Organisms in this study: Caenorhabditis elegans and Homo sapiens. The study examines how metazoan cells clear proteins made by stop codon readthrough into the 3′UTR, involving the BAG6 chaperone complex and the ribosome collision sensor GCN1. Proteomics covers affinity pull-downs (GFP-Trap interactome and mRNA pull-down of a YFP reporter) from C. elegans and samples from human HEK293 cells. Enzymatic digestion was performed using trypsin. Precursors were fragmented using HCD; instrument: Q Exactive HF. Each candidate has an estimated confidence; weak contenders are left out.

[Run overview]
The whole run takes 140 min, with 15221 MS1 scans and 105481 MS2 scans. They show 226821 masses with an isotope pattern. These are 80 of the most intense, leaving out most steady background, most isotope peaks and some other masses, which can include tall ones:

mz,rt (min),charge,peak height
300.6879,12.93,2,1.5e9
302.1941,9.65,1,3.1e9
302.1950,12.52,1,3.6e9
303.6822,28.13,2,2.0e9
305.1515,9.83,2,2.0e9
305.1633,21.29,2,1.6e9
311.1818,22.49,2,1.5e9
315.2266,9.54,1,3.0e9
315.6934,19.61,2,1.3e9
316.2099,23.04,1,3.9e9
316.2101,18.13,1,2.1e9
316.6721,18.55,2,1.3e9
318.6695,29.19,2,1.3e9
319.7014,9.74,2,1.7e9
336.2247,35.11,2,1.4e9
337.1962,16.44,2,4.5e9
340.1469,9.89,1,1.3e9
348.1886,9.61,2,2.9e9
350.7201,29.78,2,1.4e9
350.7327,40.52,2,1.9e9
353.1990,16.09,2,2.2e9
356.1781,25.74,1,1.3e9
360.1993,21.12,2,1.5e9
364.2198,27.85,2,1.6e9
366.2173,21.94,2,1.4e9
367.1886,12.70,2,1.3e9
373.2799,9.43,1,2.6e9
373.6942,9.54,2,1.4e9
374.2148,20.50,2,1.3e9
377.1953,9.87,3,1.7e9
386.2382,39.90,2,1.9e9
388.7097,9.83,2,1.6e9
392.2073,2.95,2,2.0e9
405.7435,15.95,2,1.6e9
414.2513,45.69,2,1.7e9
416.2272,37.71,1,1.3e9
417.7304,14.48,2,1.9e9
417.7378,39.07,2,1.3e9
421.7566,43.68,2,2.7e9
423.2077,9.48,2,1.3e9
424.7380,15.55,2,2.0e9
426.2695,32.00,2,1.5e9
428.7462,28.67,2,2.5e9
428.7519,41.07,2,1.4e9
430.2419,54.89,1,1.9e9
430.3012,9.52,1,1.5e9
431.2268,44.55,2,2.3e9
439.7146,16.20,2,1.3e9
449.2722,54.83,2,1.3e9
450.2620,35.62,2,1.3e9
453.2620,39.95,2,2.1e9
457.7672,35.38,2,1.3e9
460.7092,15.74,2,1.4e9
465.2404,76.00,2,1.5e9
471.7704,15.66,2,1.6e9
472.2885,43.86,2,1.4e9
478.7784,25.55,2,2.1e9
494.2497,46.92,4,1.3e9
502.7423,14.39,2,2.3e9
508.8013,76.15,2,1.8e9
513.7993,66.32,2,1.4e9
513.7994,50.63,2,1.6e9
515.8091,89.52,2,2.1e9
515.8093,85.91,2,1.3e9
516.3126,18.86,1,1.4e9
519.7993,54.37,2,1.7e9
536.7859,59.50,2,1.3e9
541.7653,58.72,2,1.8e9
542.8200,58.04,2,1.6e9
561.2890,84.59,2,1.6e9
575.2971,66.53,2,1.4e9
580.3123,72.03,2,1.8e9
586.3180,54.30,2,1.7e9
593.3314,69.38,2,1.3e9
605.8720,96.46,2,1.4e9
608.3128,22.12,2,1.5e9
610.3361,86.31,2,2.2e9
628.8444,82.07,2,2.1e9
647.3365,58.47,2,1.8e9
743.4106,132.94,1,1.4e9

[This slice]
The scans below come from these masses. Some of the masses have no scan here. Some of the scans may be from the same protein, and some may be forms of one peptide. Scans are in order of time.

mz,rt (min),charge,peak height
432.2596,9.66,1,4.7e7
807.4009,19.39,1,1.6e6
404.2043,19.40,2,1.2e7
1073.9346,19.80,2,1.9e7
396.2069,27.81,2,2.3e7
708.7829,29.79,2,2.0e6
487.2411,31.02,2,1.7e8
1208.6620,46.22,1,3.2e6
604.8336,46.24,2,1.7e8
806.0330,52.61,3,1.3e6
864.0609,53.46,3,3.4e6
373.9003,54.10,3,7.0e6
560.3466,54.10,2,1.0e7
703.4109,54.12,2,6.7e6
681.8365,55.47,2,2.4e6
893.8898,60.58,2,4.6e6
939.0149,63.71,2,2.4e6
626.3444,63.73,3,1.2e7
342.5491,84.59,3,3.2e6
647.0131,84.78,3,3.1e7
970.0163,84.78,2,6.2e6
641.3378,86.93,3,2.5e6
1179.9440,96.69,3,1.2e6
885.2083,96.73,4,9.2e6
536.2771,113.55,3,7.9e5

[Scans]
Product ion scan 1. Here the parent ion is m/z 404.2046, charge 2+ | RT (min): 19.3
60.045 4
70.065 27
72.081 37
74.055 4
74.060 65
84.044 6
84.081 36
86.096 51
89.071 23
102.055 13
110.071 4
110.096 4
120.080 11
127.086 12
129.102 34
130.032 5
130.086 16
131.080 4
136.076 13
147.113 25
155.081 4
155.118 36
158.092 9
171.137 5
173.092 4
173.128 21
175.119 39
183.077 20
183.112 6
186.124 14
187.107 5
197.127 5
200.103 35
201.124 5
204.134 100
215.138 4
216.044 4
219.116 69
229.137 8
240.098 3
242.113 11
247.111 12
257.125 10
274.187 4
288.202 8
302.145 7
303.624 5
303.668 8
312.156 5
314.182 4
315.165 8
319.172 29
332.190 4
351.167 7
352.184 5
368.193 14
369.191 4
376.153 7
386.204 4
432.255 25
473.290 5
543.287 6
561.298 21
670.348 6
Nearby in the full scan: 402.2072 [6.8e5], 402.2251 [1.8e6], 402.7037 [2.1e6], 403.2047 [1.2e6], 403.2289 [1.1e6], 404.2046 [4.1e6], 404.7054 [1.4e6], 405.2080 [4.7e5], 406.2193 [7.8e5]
Ranked matches:
* M(ox)VEIGSR [high]
From: Nucleolar transcription factor 1 (UBTF, P17480, Homo sapiens)
Peaks accounted for: 60.045: immonium S | 72.081: immonium V | 84.044: immonium E-H2O | 86.096: immonium L/I | 102.055: immonium E | 158.092: y1-NH3 | 175.119: y1 | 183.112: b2-CH4SO | 219.116: a2 | 247.111: b2 | 302.145: y3-NH3 | 312.156: b3-CH4SO | 319.172: y3 | 376.153: b3 | 432.255: y4 | 543.287: y5-H2O | 561.298: y5

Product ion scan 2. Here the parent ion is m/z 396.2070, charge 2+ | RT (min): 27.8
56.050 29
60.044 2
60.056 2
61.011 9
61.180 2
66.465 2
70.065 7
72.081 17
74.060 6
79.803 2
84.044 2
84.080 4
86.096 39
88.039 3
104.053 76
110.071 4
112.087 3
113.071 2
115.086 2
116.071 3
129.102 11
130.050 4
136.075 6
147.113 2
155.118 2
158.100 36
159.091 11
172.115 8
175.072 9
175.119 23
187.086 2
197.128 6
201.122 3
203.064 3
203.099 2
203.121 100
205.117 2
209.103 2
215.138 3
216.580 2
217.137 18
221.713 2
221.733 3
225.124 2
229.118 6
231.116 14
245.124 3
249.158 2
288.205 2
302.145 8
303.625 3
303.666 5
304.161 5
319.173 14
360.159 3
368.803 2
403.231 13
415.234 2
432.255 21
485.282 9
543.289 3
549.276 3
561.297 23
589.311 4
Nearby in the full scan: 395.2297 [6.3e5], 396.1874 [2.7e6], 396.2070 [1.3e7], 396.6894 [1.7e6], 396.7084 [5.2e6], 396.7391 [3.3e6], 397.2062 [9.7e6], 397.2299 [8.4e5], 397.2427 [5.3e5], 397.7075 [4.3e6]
Relative to scan 1, the neutral mass is about 16.00 Da lighter. Shared peaks include that scan's y1, y3, y4 and y5. Shifted by that mass: scan 1's b2 to 231.116, b3 to 360.159.
Ranked matches:
* MVEIGSR [moderate]
From: Nucleolar transcription factor 1 (UBTF, P17480, Homo sapiens), if the peptide is right
Peaks accounted for: 60.044: immonium S | 72.081: immonium V | 84.044: immonium E-H2O | 86.096: immonium L/I | 104.053: immonium M | 112.087: immonium R-NH3 | 175.119: y1 | 201.122: internal-VE-CO | 203.121: a2 | 229.118: internal-VE | 231.116: b2 | 245.124: y2-NH3 | 302.145: y3-NH3 | 319.173: y3 | 360.159: b3 | 415.234: y4-NH3 | 432.255: y4 | 543.289: y5-H2O | 561.297: y5

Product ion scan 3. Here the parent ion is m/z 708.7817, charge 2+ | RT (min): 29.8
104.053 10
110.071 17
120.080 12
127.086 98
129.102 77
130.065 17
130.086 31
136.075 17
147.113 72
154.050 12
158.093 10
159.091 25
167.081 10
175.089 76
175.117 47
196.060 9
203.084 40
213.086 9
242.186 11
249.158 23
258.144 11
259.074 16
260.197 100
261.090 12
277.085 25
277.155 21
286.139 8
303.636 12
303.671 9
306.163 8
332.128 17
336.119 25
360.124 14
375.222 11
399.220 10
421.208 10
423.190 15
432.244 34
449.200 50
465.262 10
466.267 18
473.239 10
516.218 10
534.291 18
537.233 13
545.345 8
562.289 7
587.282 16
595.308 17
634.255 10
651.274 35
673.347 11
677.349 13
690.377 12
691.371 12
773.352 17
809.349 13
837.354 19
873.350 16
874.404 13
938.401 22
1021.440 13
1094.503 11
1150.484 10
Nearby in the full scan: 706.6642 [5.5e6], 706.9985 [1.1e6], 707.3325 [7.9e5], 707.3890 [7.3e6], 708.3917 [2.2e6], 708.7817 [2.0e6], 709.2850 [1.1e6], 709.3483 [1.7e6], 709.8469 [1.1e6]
Ranked matches:
* AMEM(ox)TWNNM(ox)EK [very high]
From: Nucleolar transcription factor 1 (UBTF, P17480, Homo sapiens)
Peaks accounted for: 104.053: immonium M | 129.102: y1-H2O | 130.086: y1-NH3 | 147.113: y1 | 159.091: immonium W | 175.089: a2 | 203.084: b2 | 258.144: y2-H2O | 332.128: b3 | 423.190: y3 | 516.218: internal-TWNN | 537.233: y4 | 587.282: y5-CH4SO | 634.255: y5-NH3 | 651.274: y5 | 773.352: y6-CH4SO | 837.354: y6 | 874.404: y7-CH4SO | 938.401: y7 | 1021.440: y8-CH4SO | 1150.484: y9-CH4SO

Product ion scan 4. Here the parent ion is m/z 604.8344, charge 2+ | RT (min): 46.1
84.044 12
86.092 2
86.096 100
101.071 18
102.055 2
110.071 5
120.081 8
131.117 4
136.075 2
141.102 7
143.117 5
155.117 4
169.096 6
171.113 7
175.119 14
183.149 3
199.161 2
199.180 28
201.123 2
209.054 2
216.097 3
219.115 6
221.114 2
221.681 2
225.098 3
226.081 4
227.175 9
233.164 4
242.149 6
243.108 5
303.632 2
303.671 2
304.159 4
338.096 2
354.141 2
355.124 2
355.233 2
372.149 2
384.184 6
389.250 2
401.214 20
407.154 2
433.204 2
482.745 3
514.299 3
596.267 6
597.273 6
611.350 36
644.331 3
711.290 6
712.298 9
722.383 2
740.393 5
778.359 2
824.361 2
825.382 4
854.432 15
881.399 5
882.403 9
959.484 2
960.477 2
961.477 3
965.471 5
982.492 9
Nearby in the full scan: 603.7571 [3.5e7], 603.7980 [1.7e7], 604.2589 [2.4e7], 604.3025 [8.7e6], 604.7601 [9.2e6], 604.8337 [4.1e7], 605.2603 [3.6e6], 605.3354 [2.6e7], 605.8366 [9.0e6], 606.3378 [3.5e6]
Ranked matches:
* ILQNEPLPER [very high]
From: Double-stranded RNA-binding protein Staufen homolog 1 (STAU1, O95793, Homo sapiens)
Peaks accounted for: 84.044: immonium E-H2O | 86.096: immonium L/I | 101.071: immonium Q | 102.055: immonium E | 175.119: y1 | 199.180: a2 | 227.175: b2 | 242.149: internal-LQ | 243.108: internal-QN | 304.159: y2 | 354.141: internal-QNE-H2O | 355.233: b3 | 372.149: internal-QNE | 384.184: y3-NH3 | 401.214: y3 | 482.745: y8-H2O^2 | 514.299: y4 | 611.350: y5 | 722.383: y6-H2O | 740.393: y6 | 854.432: y7 | 965.471: y8-NH3 | 982.492: y8

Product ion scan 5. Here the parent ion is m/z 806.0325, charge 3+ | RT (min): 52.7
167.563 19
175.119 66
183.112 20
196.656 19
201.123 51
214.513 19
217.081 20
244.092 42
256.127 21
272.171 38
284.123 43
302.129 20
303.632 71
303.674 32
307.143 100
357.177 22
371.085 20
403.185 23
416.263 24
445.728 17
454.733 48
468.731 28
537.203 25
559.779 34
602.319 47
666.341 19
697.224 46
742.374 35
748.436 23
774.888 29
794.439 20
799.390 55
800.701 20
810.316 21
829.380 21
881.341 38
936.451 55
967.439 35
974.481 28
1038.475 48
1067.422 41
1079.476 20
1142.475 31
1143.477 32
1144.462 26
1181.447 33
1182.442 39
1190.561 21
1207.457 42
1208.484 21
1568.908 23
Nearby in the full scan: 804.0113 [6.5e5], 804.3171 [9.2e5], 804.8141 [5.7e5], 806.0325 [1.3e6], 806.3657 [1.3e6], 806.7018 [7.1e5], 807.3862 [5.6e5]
Ranked matches:
* EVLREDGHLSVNGEALC(cam)DDC(cam)K [very high]
From: Isoform 8 of SUN domain-containing protein 1 (SUN1, O94901-9, Homo sapiens)
Peaks accounted for: 201.123: a2 | 307.143: y2 | 468.731: b8^2 | 537.203: y4 | 559.779: b10-H2O^2 | 666.341: b12-H2O^2 | 697.224: y5 | 742.374: b6 | 799.390: b7 | 810.316: y6 | 881.341: y7 | 936.451: b8 | 1067.422: y9 | 1181.447: y10 | 1182.442: y10+i

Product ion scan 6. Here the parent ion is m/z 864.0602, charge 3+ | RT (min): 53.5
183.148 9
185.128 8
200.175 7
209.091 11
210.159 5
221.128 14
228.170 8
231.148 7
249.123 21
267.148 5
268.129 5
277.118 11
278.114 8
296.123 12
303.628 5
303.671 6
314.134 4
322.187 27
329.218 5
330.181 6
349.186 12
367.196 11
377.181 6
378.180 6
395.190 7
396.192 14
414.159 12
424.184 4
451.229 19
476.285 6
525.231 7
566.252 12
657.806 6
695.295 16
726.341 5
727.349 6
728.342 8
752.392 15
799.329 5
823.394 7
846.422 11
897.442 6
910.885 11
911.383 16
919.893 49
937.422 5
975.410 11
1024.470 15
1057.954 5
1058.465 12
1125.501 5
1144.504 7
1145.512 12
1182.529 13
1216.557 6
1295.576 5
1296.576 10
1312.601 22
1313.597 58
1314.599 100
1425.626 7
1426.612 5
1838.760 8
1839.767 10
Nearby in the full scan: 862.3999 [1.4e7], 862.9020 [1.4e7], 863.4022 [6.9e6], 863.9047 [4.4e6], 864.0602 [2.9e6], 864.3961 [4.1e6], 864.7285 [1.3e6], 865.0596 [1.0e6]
Ranked matches:
* KVTFFEPGSGDENGTSNKEDEFR [very high]
From: Double-stranded RNA-binding protein Staufen homolog 1 (STAU1, O95793, Homo sapiens)
Peaks accounted for: 200.175: a2 | 210.159: b2-H2O | 228.170: b2 | 303.671: b5-NH3^2 | 322.187: y2 | 329.218: b3 | 378.180: internal-TFF-H2O | 396.192: internal-TFF | 414.159: internal-PGSGD | 424.184: internal-FFE | 451.229: y3 | 476.285: b4 | 525.231: internal-TFFE | 566.252: y4 | 695.295: y5 | 752.392: b6 | 799.329: y14^2 | 823.394: y6 | 910.885: y17-H2O^2 | 911.383: y17-NH3^2 | 919.893: y17^2 | 937.422: y7 | 975.410: y18-H2O^2 | 1024.470: y8 | 1057.954: y19^2 | 1125.501: y9 | 1182.529: y10 | 1295.576: prec^2 | 1296.576: y11 | 1425.626: y12 | 1838.760: y17 | 1839.767: y17+i

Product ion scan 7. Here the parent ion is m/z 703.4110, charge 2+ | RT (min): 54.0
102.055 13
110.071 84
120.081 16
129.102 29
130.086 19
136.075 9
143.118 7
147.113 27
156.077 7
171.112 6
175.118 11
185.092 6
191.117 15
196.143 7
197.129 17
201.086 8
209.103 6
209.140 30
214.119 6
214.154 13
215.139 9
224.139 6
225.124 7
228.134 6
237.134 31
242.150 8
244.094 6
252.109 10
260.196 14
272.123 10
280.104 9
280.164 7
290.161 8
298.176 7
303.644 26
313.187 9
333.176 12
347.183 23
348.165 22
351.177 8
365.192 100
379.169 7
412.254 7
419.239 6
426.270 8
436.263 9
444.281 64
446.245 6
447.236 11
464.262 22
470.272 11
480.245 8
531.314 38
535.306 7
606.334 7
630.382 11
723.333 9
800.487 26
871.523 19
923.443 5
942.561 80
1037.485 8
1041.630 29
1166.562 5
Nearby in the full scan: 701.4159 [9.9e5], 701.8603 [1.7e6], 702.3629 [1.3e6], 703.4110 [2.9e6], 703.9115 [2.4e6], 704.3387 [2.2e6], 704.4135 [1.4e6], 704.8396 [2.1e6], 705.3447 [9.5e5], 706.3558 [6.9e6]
Ranked matches:
* LNHVAAGLVSPSLK [very high]
From: Serine/arginine-rich splicing factor 11 (SRSF11, Q05519, Homo sapiens)
Peaks accounted for: 110.071: immonium H | 129.102: y1-H2O | 130.086: y1-NH3 | 143.118: internal-VA-CO | 147.113: y1 | 171.112: internal-VA | 185.092: internal-SP | 209.140: internal-HV-CO | 228.134: b2 | 237.134: internal-HV | 252.109: internal-NH | 260.196: y2 | 272.123: internal-SPS | 280.164: internal-PSL-H2O | 298.176: internal-PSL | 313.187: internal-AAGL | 347.183: b3-H2O | 348.165: b3-NH3 | 351.177: internal-NHV | 365.192: b3 | 426.270: y4-H2O | 436.263: y9^2 | 444.281: y4 | 447.236: b4-NH3 | 464.262: b4 | 531.314: y5 | 606.334: b6 | 630.382: y6 | 800.487: y8 | 871.523: y9 | 942.561: y10 | 1041.630: y11
Another precursor seems to contribute: QLENSLNEFGEK, 2+, precursor 704.34. Ions: 242.150: b2 | 333.176: y3 | 480.245: y4 | 723.333: y6 | 923.443: y8 | 1037.485: y9

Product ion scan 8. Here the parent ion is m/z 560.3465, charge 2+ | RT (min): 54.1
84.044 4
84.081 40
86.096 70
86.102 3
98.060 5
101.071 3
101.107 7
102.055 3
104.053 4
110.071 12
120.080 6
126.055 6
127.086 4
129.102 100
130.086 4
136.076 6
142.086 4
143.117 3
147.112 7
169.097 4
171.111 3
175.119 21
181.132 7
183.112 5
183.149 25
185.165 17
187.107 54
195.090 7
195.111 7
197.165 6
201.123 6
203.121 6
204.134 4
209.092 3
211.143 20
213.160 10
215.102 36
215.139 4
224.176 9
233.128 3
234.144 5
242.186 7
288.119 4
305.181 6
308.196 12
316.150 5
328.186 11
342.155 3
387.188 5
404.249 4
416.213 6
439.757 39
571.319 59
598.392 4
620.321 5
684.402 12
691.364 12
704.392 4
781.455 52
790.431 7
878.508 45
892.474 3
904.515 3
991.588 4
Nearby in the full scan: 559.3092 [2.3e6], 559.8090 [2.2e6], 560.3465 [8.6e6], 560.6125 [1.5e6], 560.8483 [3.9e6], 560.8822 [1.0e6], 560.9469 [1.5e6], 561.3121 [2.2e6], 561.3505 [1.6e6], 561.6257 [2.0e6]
Ranked matches:
* KLPPLPAVER [very high]
From: Double-stranded RNA-binding protein Staufen homolog 1 (STAU1, O95793, Homo sapiens)
Peaks accounted for: 84.044: immonium E-H2O | 84.081: immonium K-NH3 | 86.096: immonium L/I | 101.107: a1 | 102.055: immonium E | 175.119: y1 | 224.176: b2-H2O | 242.186: b2 | 308.196: internal-LPP | 439.757: y8^2 | 571.319: y5 | 684.402: y6 | 781.455: y7 | 878.508: y8 | 991.588: y9
Another precursor seems to contribute: DVLVATDVASK, 2+, precursor 559.31. Ions: 147.112: y1 | 215.102: b2 | 234.144: y2 | 305.181: y3 | 328.186: b3 | 404.249: y4 | 620.321: y6 | 691.364: y7 | 790.431: y8

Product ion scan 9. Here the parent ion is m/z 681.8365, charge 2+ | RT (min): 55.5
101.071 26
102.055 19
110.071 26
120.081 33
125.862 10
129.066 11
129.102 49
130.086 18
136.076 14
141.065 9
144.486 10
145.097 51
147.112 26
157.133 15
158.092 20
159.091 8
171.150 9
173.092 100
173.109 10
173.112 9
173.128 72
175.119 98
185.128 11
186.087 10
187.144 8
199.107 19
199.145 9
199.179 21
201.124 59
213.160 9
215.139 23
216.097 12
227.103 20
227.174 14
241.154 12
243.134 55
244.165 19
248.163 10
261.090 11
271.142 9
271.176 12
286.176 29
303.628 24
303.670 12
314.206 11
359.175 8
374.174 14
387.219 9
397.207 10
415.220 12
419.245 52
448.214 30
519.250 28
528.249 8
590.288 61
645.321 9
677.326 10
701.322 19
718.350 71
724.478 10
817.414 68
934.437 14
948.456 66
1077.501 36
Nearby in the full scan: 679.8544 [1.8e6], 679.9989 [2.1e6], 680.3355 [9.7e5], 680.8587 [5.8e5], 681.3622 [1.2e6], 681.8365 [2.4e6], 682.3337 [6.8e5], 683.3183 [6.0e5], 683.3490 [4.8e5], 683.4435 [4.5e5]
Ranked matches:
* TALEMVQAAGTDR [very high]
From: DNA-directed RNA polymerases I and III subunit RPAC2 (POLR1D, P0DPB6, Homo sapiens)
Peaks accounted for: 101.071: immonium Q | 102.055: immonium E | 129.066: internal-AG | 145.097: a2 | 157.133: internal-AL-CO | 158.092: y1-NH3 | 173.092: b2 | 175.119: y1 | 185.128: internal-AL | 215.139: internal-LE-CO | 243.134: internal-LE | 261.090: internal-EM | 271.142: internal-QAA | 286.176: b3 | 359.175: internal-MVQ | 374.174: internal-LEM | 397.207: b4-H2O | 415.220: b4 | 448.214: y4 | 519.250: y5 | 528.249: b5-H2O | 590.288: y6 | 645.321: b6 | 701.322: y7-NH3 | 718.350: y7 | 817.414: y8 | 948.456: y9 | 1077.501: y10

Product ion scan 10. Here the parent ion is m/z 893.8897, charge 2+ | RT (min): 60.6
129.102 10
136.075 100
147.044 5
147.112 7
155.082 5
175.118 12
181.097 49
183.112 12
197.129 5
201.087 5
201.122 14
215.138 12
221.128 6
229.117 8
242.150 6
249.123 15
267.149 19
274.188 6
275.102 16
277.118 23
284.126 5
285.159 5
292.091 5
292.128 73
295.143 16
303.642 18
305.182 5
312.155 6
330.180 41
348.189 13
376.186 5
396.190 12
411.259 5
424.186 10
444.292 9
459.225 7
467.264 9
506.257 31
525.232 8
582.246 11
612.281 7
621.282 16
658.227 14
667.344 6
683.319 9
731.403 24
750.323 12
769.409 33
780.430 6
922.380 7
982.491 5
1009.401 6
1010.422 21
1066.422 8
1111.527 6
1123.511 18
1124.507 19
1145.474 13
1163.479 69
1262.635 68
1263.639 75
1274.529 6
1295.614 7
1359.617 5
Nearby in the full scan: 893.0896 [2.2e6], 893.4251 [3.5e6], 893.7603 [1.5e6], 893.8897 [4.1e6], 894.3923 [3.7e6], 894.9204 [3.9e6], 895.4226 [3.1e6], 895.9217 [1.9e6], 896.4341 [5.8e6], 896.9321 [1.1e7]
Ranked matches:
* VTFFEPGSGDEN(deam)GTSNK [low]
* VTFFEPGSGDENGTSN(deam)K [very low]
The peaks do not settle the modification site.
From: Double-stranded RNA-binding protein Staufen homolog 1 (STAU1, O95793, Homo sapiens)
Peaks accounted for under the best match: 129.102: y1-H2O | 147.112: y1 | 183.112: b2-H2O | 201.122: b2 | 330.180: b3-H2O | 348.189: b3 | 396.190: internal-TFF | 424.186: internal-FFE | 506.257: y5 | 525.232: internal-TFFE | 582.246: y12^2 | 621.282: y6 | 750.323: y7 | 922.380: y9 | 1009.401: y10 | 1066.422: y11 | 1145.474: y12-H2O | 1163.479: y12

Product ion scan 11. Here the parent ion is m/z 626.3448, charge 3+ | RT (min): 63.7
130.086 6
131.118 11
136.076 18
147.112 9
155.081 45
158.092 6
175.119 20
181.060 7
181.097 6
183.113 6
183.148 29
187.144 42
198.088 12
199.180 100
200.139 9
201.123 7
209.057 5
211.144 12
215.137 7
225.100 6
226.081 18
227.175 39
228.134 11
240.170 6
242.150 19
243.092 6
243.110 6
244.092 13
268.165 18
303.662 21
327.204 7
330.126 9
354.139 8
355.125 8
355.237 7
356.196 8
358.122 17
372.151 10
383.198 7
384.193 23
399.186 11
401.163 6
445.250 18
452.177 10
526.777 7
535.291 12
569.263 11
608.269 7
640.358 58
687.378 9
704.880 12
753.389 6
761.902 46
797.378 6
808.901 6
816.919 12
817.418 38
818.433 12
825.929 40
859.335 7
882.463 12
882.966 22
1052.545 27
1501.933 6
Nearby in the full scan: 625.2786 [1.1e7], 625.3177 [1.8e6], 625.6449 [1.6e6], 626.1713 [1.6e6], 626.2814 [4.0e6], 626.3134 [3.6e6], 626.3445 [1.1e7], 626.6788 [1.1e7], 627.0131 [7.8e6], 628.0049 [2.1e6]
Relative to scan 4, this peptide measures about 668.36 Da heavier. Shared peaks include scan 4's b2, b3 and y1.
Ranked matches:
* ILQNEPLPERLEVNGR [very high]
From: Double-stranded RNA-binding protein Staufen homolog 1 (STAU1, O95793, Homo sapiens)
Peaks accounted for: 158.092: y1-NH3 | 175.119: y1 | 183.148: internal-PL-CO | 199.180: a2 | 211.144: internal-PL | 226.081: internal-NE-H2O | 227.175: b2 | 242.150: internal-LQ | 243.110: internal-QN | 244.092: internal-NE | 354.139: internal-QNE-H2O | 355.237: b3 | 372.151: internal-QNE | 445.250: y4 | 526.777: y9-NH3^2 | 535.291: y9^2 | 640.358: y11^2 | 687.378: y6 | 704.880: y12^2 | 753.389: y13-NH3^2 | 761.902: y13^2 | 816.919: y14-H2O^2 | 817.418: y14-NH3^2 | 825.929: y14^2 | 1052.545: y9-NH3

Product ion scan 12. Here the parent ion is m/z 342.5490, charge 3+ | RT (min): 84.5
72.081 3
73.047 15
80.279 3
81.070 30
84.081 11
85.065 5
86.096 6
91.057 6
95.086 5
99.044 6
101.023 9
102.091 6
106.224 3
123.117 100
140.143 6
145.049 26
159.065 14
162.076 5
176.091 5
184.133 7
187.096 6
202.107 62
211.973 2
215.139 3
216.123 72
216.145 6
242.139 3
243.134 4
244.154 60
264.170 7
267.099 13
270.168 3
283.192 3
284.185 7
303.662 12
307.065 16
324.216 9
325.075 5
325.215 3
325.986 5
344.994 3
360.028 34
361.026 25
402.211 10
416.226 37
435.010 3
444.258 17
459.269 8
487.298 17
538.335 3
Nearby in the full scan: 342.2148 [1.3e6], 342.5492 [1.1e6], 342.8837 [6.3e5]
Ranked matches: unidentified

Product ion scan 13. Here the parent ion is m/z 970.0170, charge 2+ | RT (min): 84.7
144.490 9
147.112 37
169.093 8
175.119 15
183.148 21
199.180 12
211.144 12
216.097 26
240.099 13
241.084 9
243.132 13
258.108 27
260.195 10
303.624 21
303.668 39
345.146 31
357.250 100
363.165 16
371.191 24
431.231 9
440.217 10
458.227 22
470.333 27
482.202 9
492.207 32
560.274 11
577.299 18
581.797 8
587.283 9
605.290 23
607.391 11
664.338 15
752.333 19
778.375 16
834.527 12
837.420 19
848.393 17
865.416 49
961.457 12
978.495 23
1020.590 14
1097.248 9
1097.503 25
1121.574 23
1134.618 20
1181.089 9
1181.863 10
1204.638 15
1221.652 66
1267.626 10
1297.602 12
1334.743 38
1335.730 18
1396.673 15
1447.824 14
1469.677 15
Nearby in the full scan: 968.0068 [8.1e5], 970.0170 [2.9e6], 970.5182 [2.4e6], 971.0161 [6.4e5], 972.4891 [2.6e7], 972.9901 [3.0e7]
Ranked matches:
* FSQELLSNGELNHLPLK [very high]
From: Nucleolar transcription factor 1 (UBTF, P17480, Homo sapiens)
Peaks accounted for: 147.112: y1 | 183.148: internal-LP-CO | 211.144: internal-LP | 216.097: internal-SQ | 240.099: internal-QE-H2O | 243.132: internal-EL | 258.108: internal-QE | 260.195: y2 | 357.250: y3 | 363.165: b3 | 371.191: internal-QEL | 470.333: y4 | 492.207: b4 | 577.299: a5 | 587.283: b5-H2O | 605.290: b5 | 607.391: y5 | 834.527: y7 | 1020.590: y9 | 1134.618: y10 | 1204.638: y11-NH3 | 1221.652: y11 | 1334.743: y12 | 1447.824: y13 | 1469.677: b13

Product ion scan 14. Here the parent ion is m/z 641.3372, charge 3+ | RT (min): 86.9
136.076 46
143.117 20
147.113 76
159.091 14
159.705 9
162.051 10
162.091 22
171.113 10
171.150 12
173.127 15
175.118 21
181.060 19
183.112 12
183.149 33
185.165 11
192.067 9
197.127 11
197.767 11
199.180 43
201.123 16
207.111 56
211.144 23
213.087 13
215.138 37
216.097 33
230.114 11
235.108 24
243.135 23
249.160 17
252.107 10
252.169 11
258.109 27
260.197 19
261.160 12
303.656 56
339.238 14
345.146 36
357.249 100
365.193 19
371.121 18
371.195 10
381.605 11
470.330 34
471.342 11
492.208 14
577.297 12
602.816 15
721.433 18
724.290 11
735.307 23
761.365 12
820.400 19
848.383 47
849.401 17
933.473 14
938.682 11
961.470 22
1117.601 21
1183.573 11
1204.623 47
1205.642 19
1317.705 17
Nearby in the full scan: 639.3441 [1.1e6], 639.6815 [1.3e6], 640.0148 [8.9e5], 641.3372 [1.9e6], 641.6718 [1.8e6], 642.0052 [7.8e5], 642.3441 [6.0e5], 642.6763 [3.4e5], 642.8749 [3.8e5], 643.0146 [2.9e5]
Relative to scan 13, this peptide measures about 17.03 Da lighter. Recurring here: that scan's b4, y1, y2, y3 and y4. Moved by the same mass: that scan's y10 to 1117.601, y11 to 1204.623, y12 to 1317.705.
Ranked matches:
* FSQELLSN(-nh3)GELNHLPLK [moderate]
From: Nucleolar transcription factor 1 (UBTF, P17480, Homo sapiens), if the peptide is right
Peaks accounted for: 147.113: y1 | 207.111: a2 | 235.108: b2 | 260.197: y2 | 339.238: y3-H2O | 357.249: y3 | 365.193: internal-LNH | 371.121: internal-SN(-nh3)GE | 371.195: internal-QEL | 470.330: y4 | 492.208: b4 | 602.816: y11^2 | 721.433: y6 | 1117.601: y10 | 1183.573: b11-H2O | 1204.623: y11 | 1317.705: y12

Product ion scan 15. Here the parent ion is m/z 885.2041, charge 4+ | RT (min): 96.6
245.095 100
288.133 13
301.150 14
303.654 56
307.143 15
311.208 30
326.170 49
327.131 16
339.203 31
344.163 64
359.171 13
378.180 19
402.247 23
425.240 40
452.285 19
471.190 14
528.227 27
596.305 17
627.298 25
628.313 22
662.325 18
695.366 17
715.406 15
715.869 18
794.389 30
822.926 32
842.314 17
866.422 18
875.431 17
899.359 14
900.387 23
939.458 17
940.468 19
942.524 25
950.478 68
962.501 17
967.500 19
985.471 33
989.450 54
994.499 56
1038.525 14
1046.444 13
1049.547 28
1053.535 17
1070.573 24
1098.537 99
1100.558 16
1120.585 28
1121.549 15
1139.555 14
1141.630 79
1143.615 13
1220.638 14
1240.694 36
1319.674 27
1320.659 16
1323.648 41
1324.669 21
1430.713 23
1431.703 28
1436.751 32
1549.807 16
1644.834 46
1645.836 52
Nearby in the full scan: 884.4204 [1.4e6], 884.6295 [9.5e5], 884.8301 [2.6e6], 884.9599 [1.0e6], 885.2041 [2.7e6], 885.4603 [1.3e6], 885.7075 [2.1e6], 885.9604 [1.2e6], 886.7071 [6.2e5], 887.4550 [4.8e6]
Ranked matches:
* MPYLSHQQLPAGILPM(ox)VPEVAQAVGVSQGHHTK picked at isotope +1 [high]
From: Double-stranded RNA-binding protein Staufen homolog 1 (STAU1, O95793, Homo sapiens)
Peaks accounted for: 326.170: internal-VPE | 339.203: internal-QLP | 344.163: internal-PM(ox)V | 425.240: internal-VPEV | 452.285: internal-PAGIL | 596.305: internal-PEVAQA | 662.325: b12^2 | 794.389: y7 | 822.926: y16^2 | 875.431: y8-H2O | 950.478: y9 | 962.501: y19-CH4SO^2 | 994.499: y19^2 | 1049.547: y10 | 1098.537: b9 | 1100.558: b20-H2O^2 | 1120.585: y11 | 1319.674: y13 | 1323.648: b12 | 1436.751: b13 | 1549.807: b14 | 1644.834: y16 | 1645.836: y31-H2O^2

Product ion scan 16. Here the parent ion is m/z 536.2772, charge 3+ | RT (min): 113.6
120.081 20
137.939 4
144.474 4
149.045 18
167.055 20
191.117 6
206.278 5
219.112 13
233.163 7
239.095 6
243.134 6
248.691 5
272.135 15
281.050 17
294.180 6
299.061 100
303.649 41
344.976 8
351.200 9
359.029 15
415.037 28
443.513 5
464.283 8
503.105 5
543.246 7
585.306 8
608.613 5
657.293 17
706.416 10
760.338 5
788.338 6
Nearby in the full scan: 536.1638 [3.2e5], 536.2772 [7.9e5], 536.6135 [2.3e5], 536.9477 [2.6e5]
Ranked matches:
* RN(deam)AAENMLEILGFK [high]
From: Double-stranded RNA-binding protein Staufen homolog 1 (STAU1, O95793, Homo sapiens)
Peaks accounted for: 120.081: immonium F | 272.135: b2 | 294.180: y2 | 351.200: y3 | 464.283: y4 | 543.246: b5 | 657.293: b6 | 706.416: y6 | 760.338: a7 | 788.338: b7

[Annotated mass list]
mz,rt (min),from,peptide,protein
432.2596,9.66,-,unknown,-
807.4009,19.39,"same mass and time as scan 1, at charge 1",M(ox)VEIGSR,UBTF
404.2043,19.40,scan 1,M(ox)VEIGSR,UBTF
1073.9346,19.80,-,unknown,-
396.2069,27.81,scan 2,MVEIGSR (uncertain),"UBTF, if the peptide is right"
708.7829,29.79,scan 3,AMEM(ox)TWNNM(ox)EK,UBTF
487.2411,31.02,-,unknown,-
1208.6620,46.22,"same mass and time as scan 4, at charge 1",ILQNEPLPER,STAU1
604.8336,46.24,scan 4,ILQNEPLPER,STAU1
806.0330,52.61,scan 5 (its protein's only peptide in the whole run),EVLREDGHLSVNGEALC(cam)DDC(cam)K,SUN1 (rests on one peptide)
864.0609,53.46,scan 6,KVTFFEPGSGDENGTSNKEDEFR,STAU1
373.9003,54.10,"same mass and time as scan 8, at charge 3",KLPPLPAVER,STAU1
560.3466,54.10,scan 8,KLPPLPAVER,STAU1
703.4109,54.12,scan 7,LNHVAAGLVSPSLK,SRSF11
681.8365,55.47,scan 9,TALEMVQAAGTDR,POLR1D
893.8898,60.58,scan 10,VTFFEPGSGDEN(deam)GTSNK (site uncertain),STAU1
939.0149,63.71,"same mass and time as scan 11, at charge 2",ILQNEPLPERLEVNGR,STAU1
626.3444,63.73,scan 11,ILQNEPLPERLEVNGR,STAU1
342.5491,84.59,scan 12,unknown,-
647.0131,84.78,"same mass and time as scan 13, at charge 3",FSQELLSNGELNHLPLK,UBTF
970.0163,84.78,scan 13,FSQELLSNGELNHLPLK,UBTF
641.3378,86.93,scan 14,FSQELLSN(-nh3)GELNHLPLK (uncertain),"UBTF, if the peptide is right"
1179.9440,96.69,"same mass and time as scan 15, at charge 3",MPYLSHQQLPAGILPM(ox)VPEVAQAVGVSQGHHTK picked at isotope +1,STAU1
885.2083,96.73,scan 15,MPYLSHQQLPAGILPM(ox)VPEVAQAVGVSQGHHTK picked at isotope +1,STAU1
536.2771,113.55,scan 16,RN(deam)AAENMLEILGFK,STAU1

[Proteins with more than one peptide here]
- Scans 1, 3 and 13: 3 peptides of Nucleolar transcription factor 1 (UBTF, P17480, Homo sapiens). These scans cover residues 514-524, 578-594 and 597-603 of its 764 residues. Scans 2 and 14 may belong here too.
- Scans 4, 6, 8, 10, 11, 15 and 16: 7 peptides of Double-stranded RNA-binding protein Staufen homolog 1 (STAU1, O95793, Homo sapiens). These scans cover residues 159-174, 251-260, 342-355 and 382-437 of its 577 residues.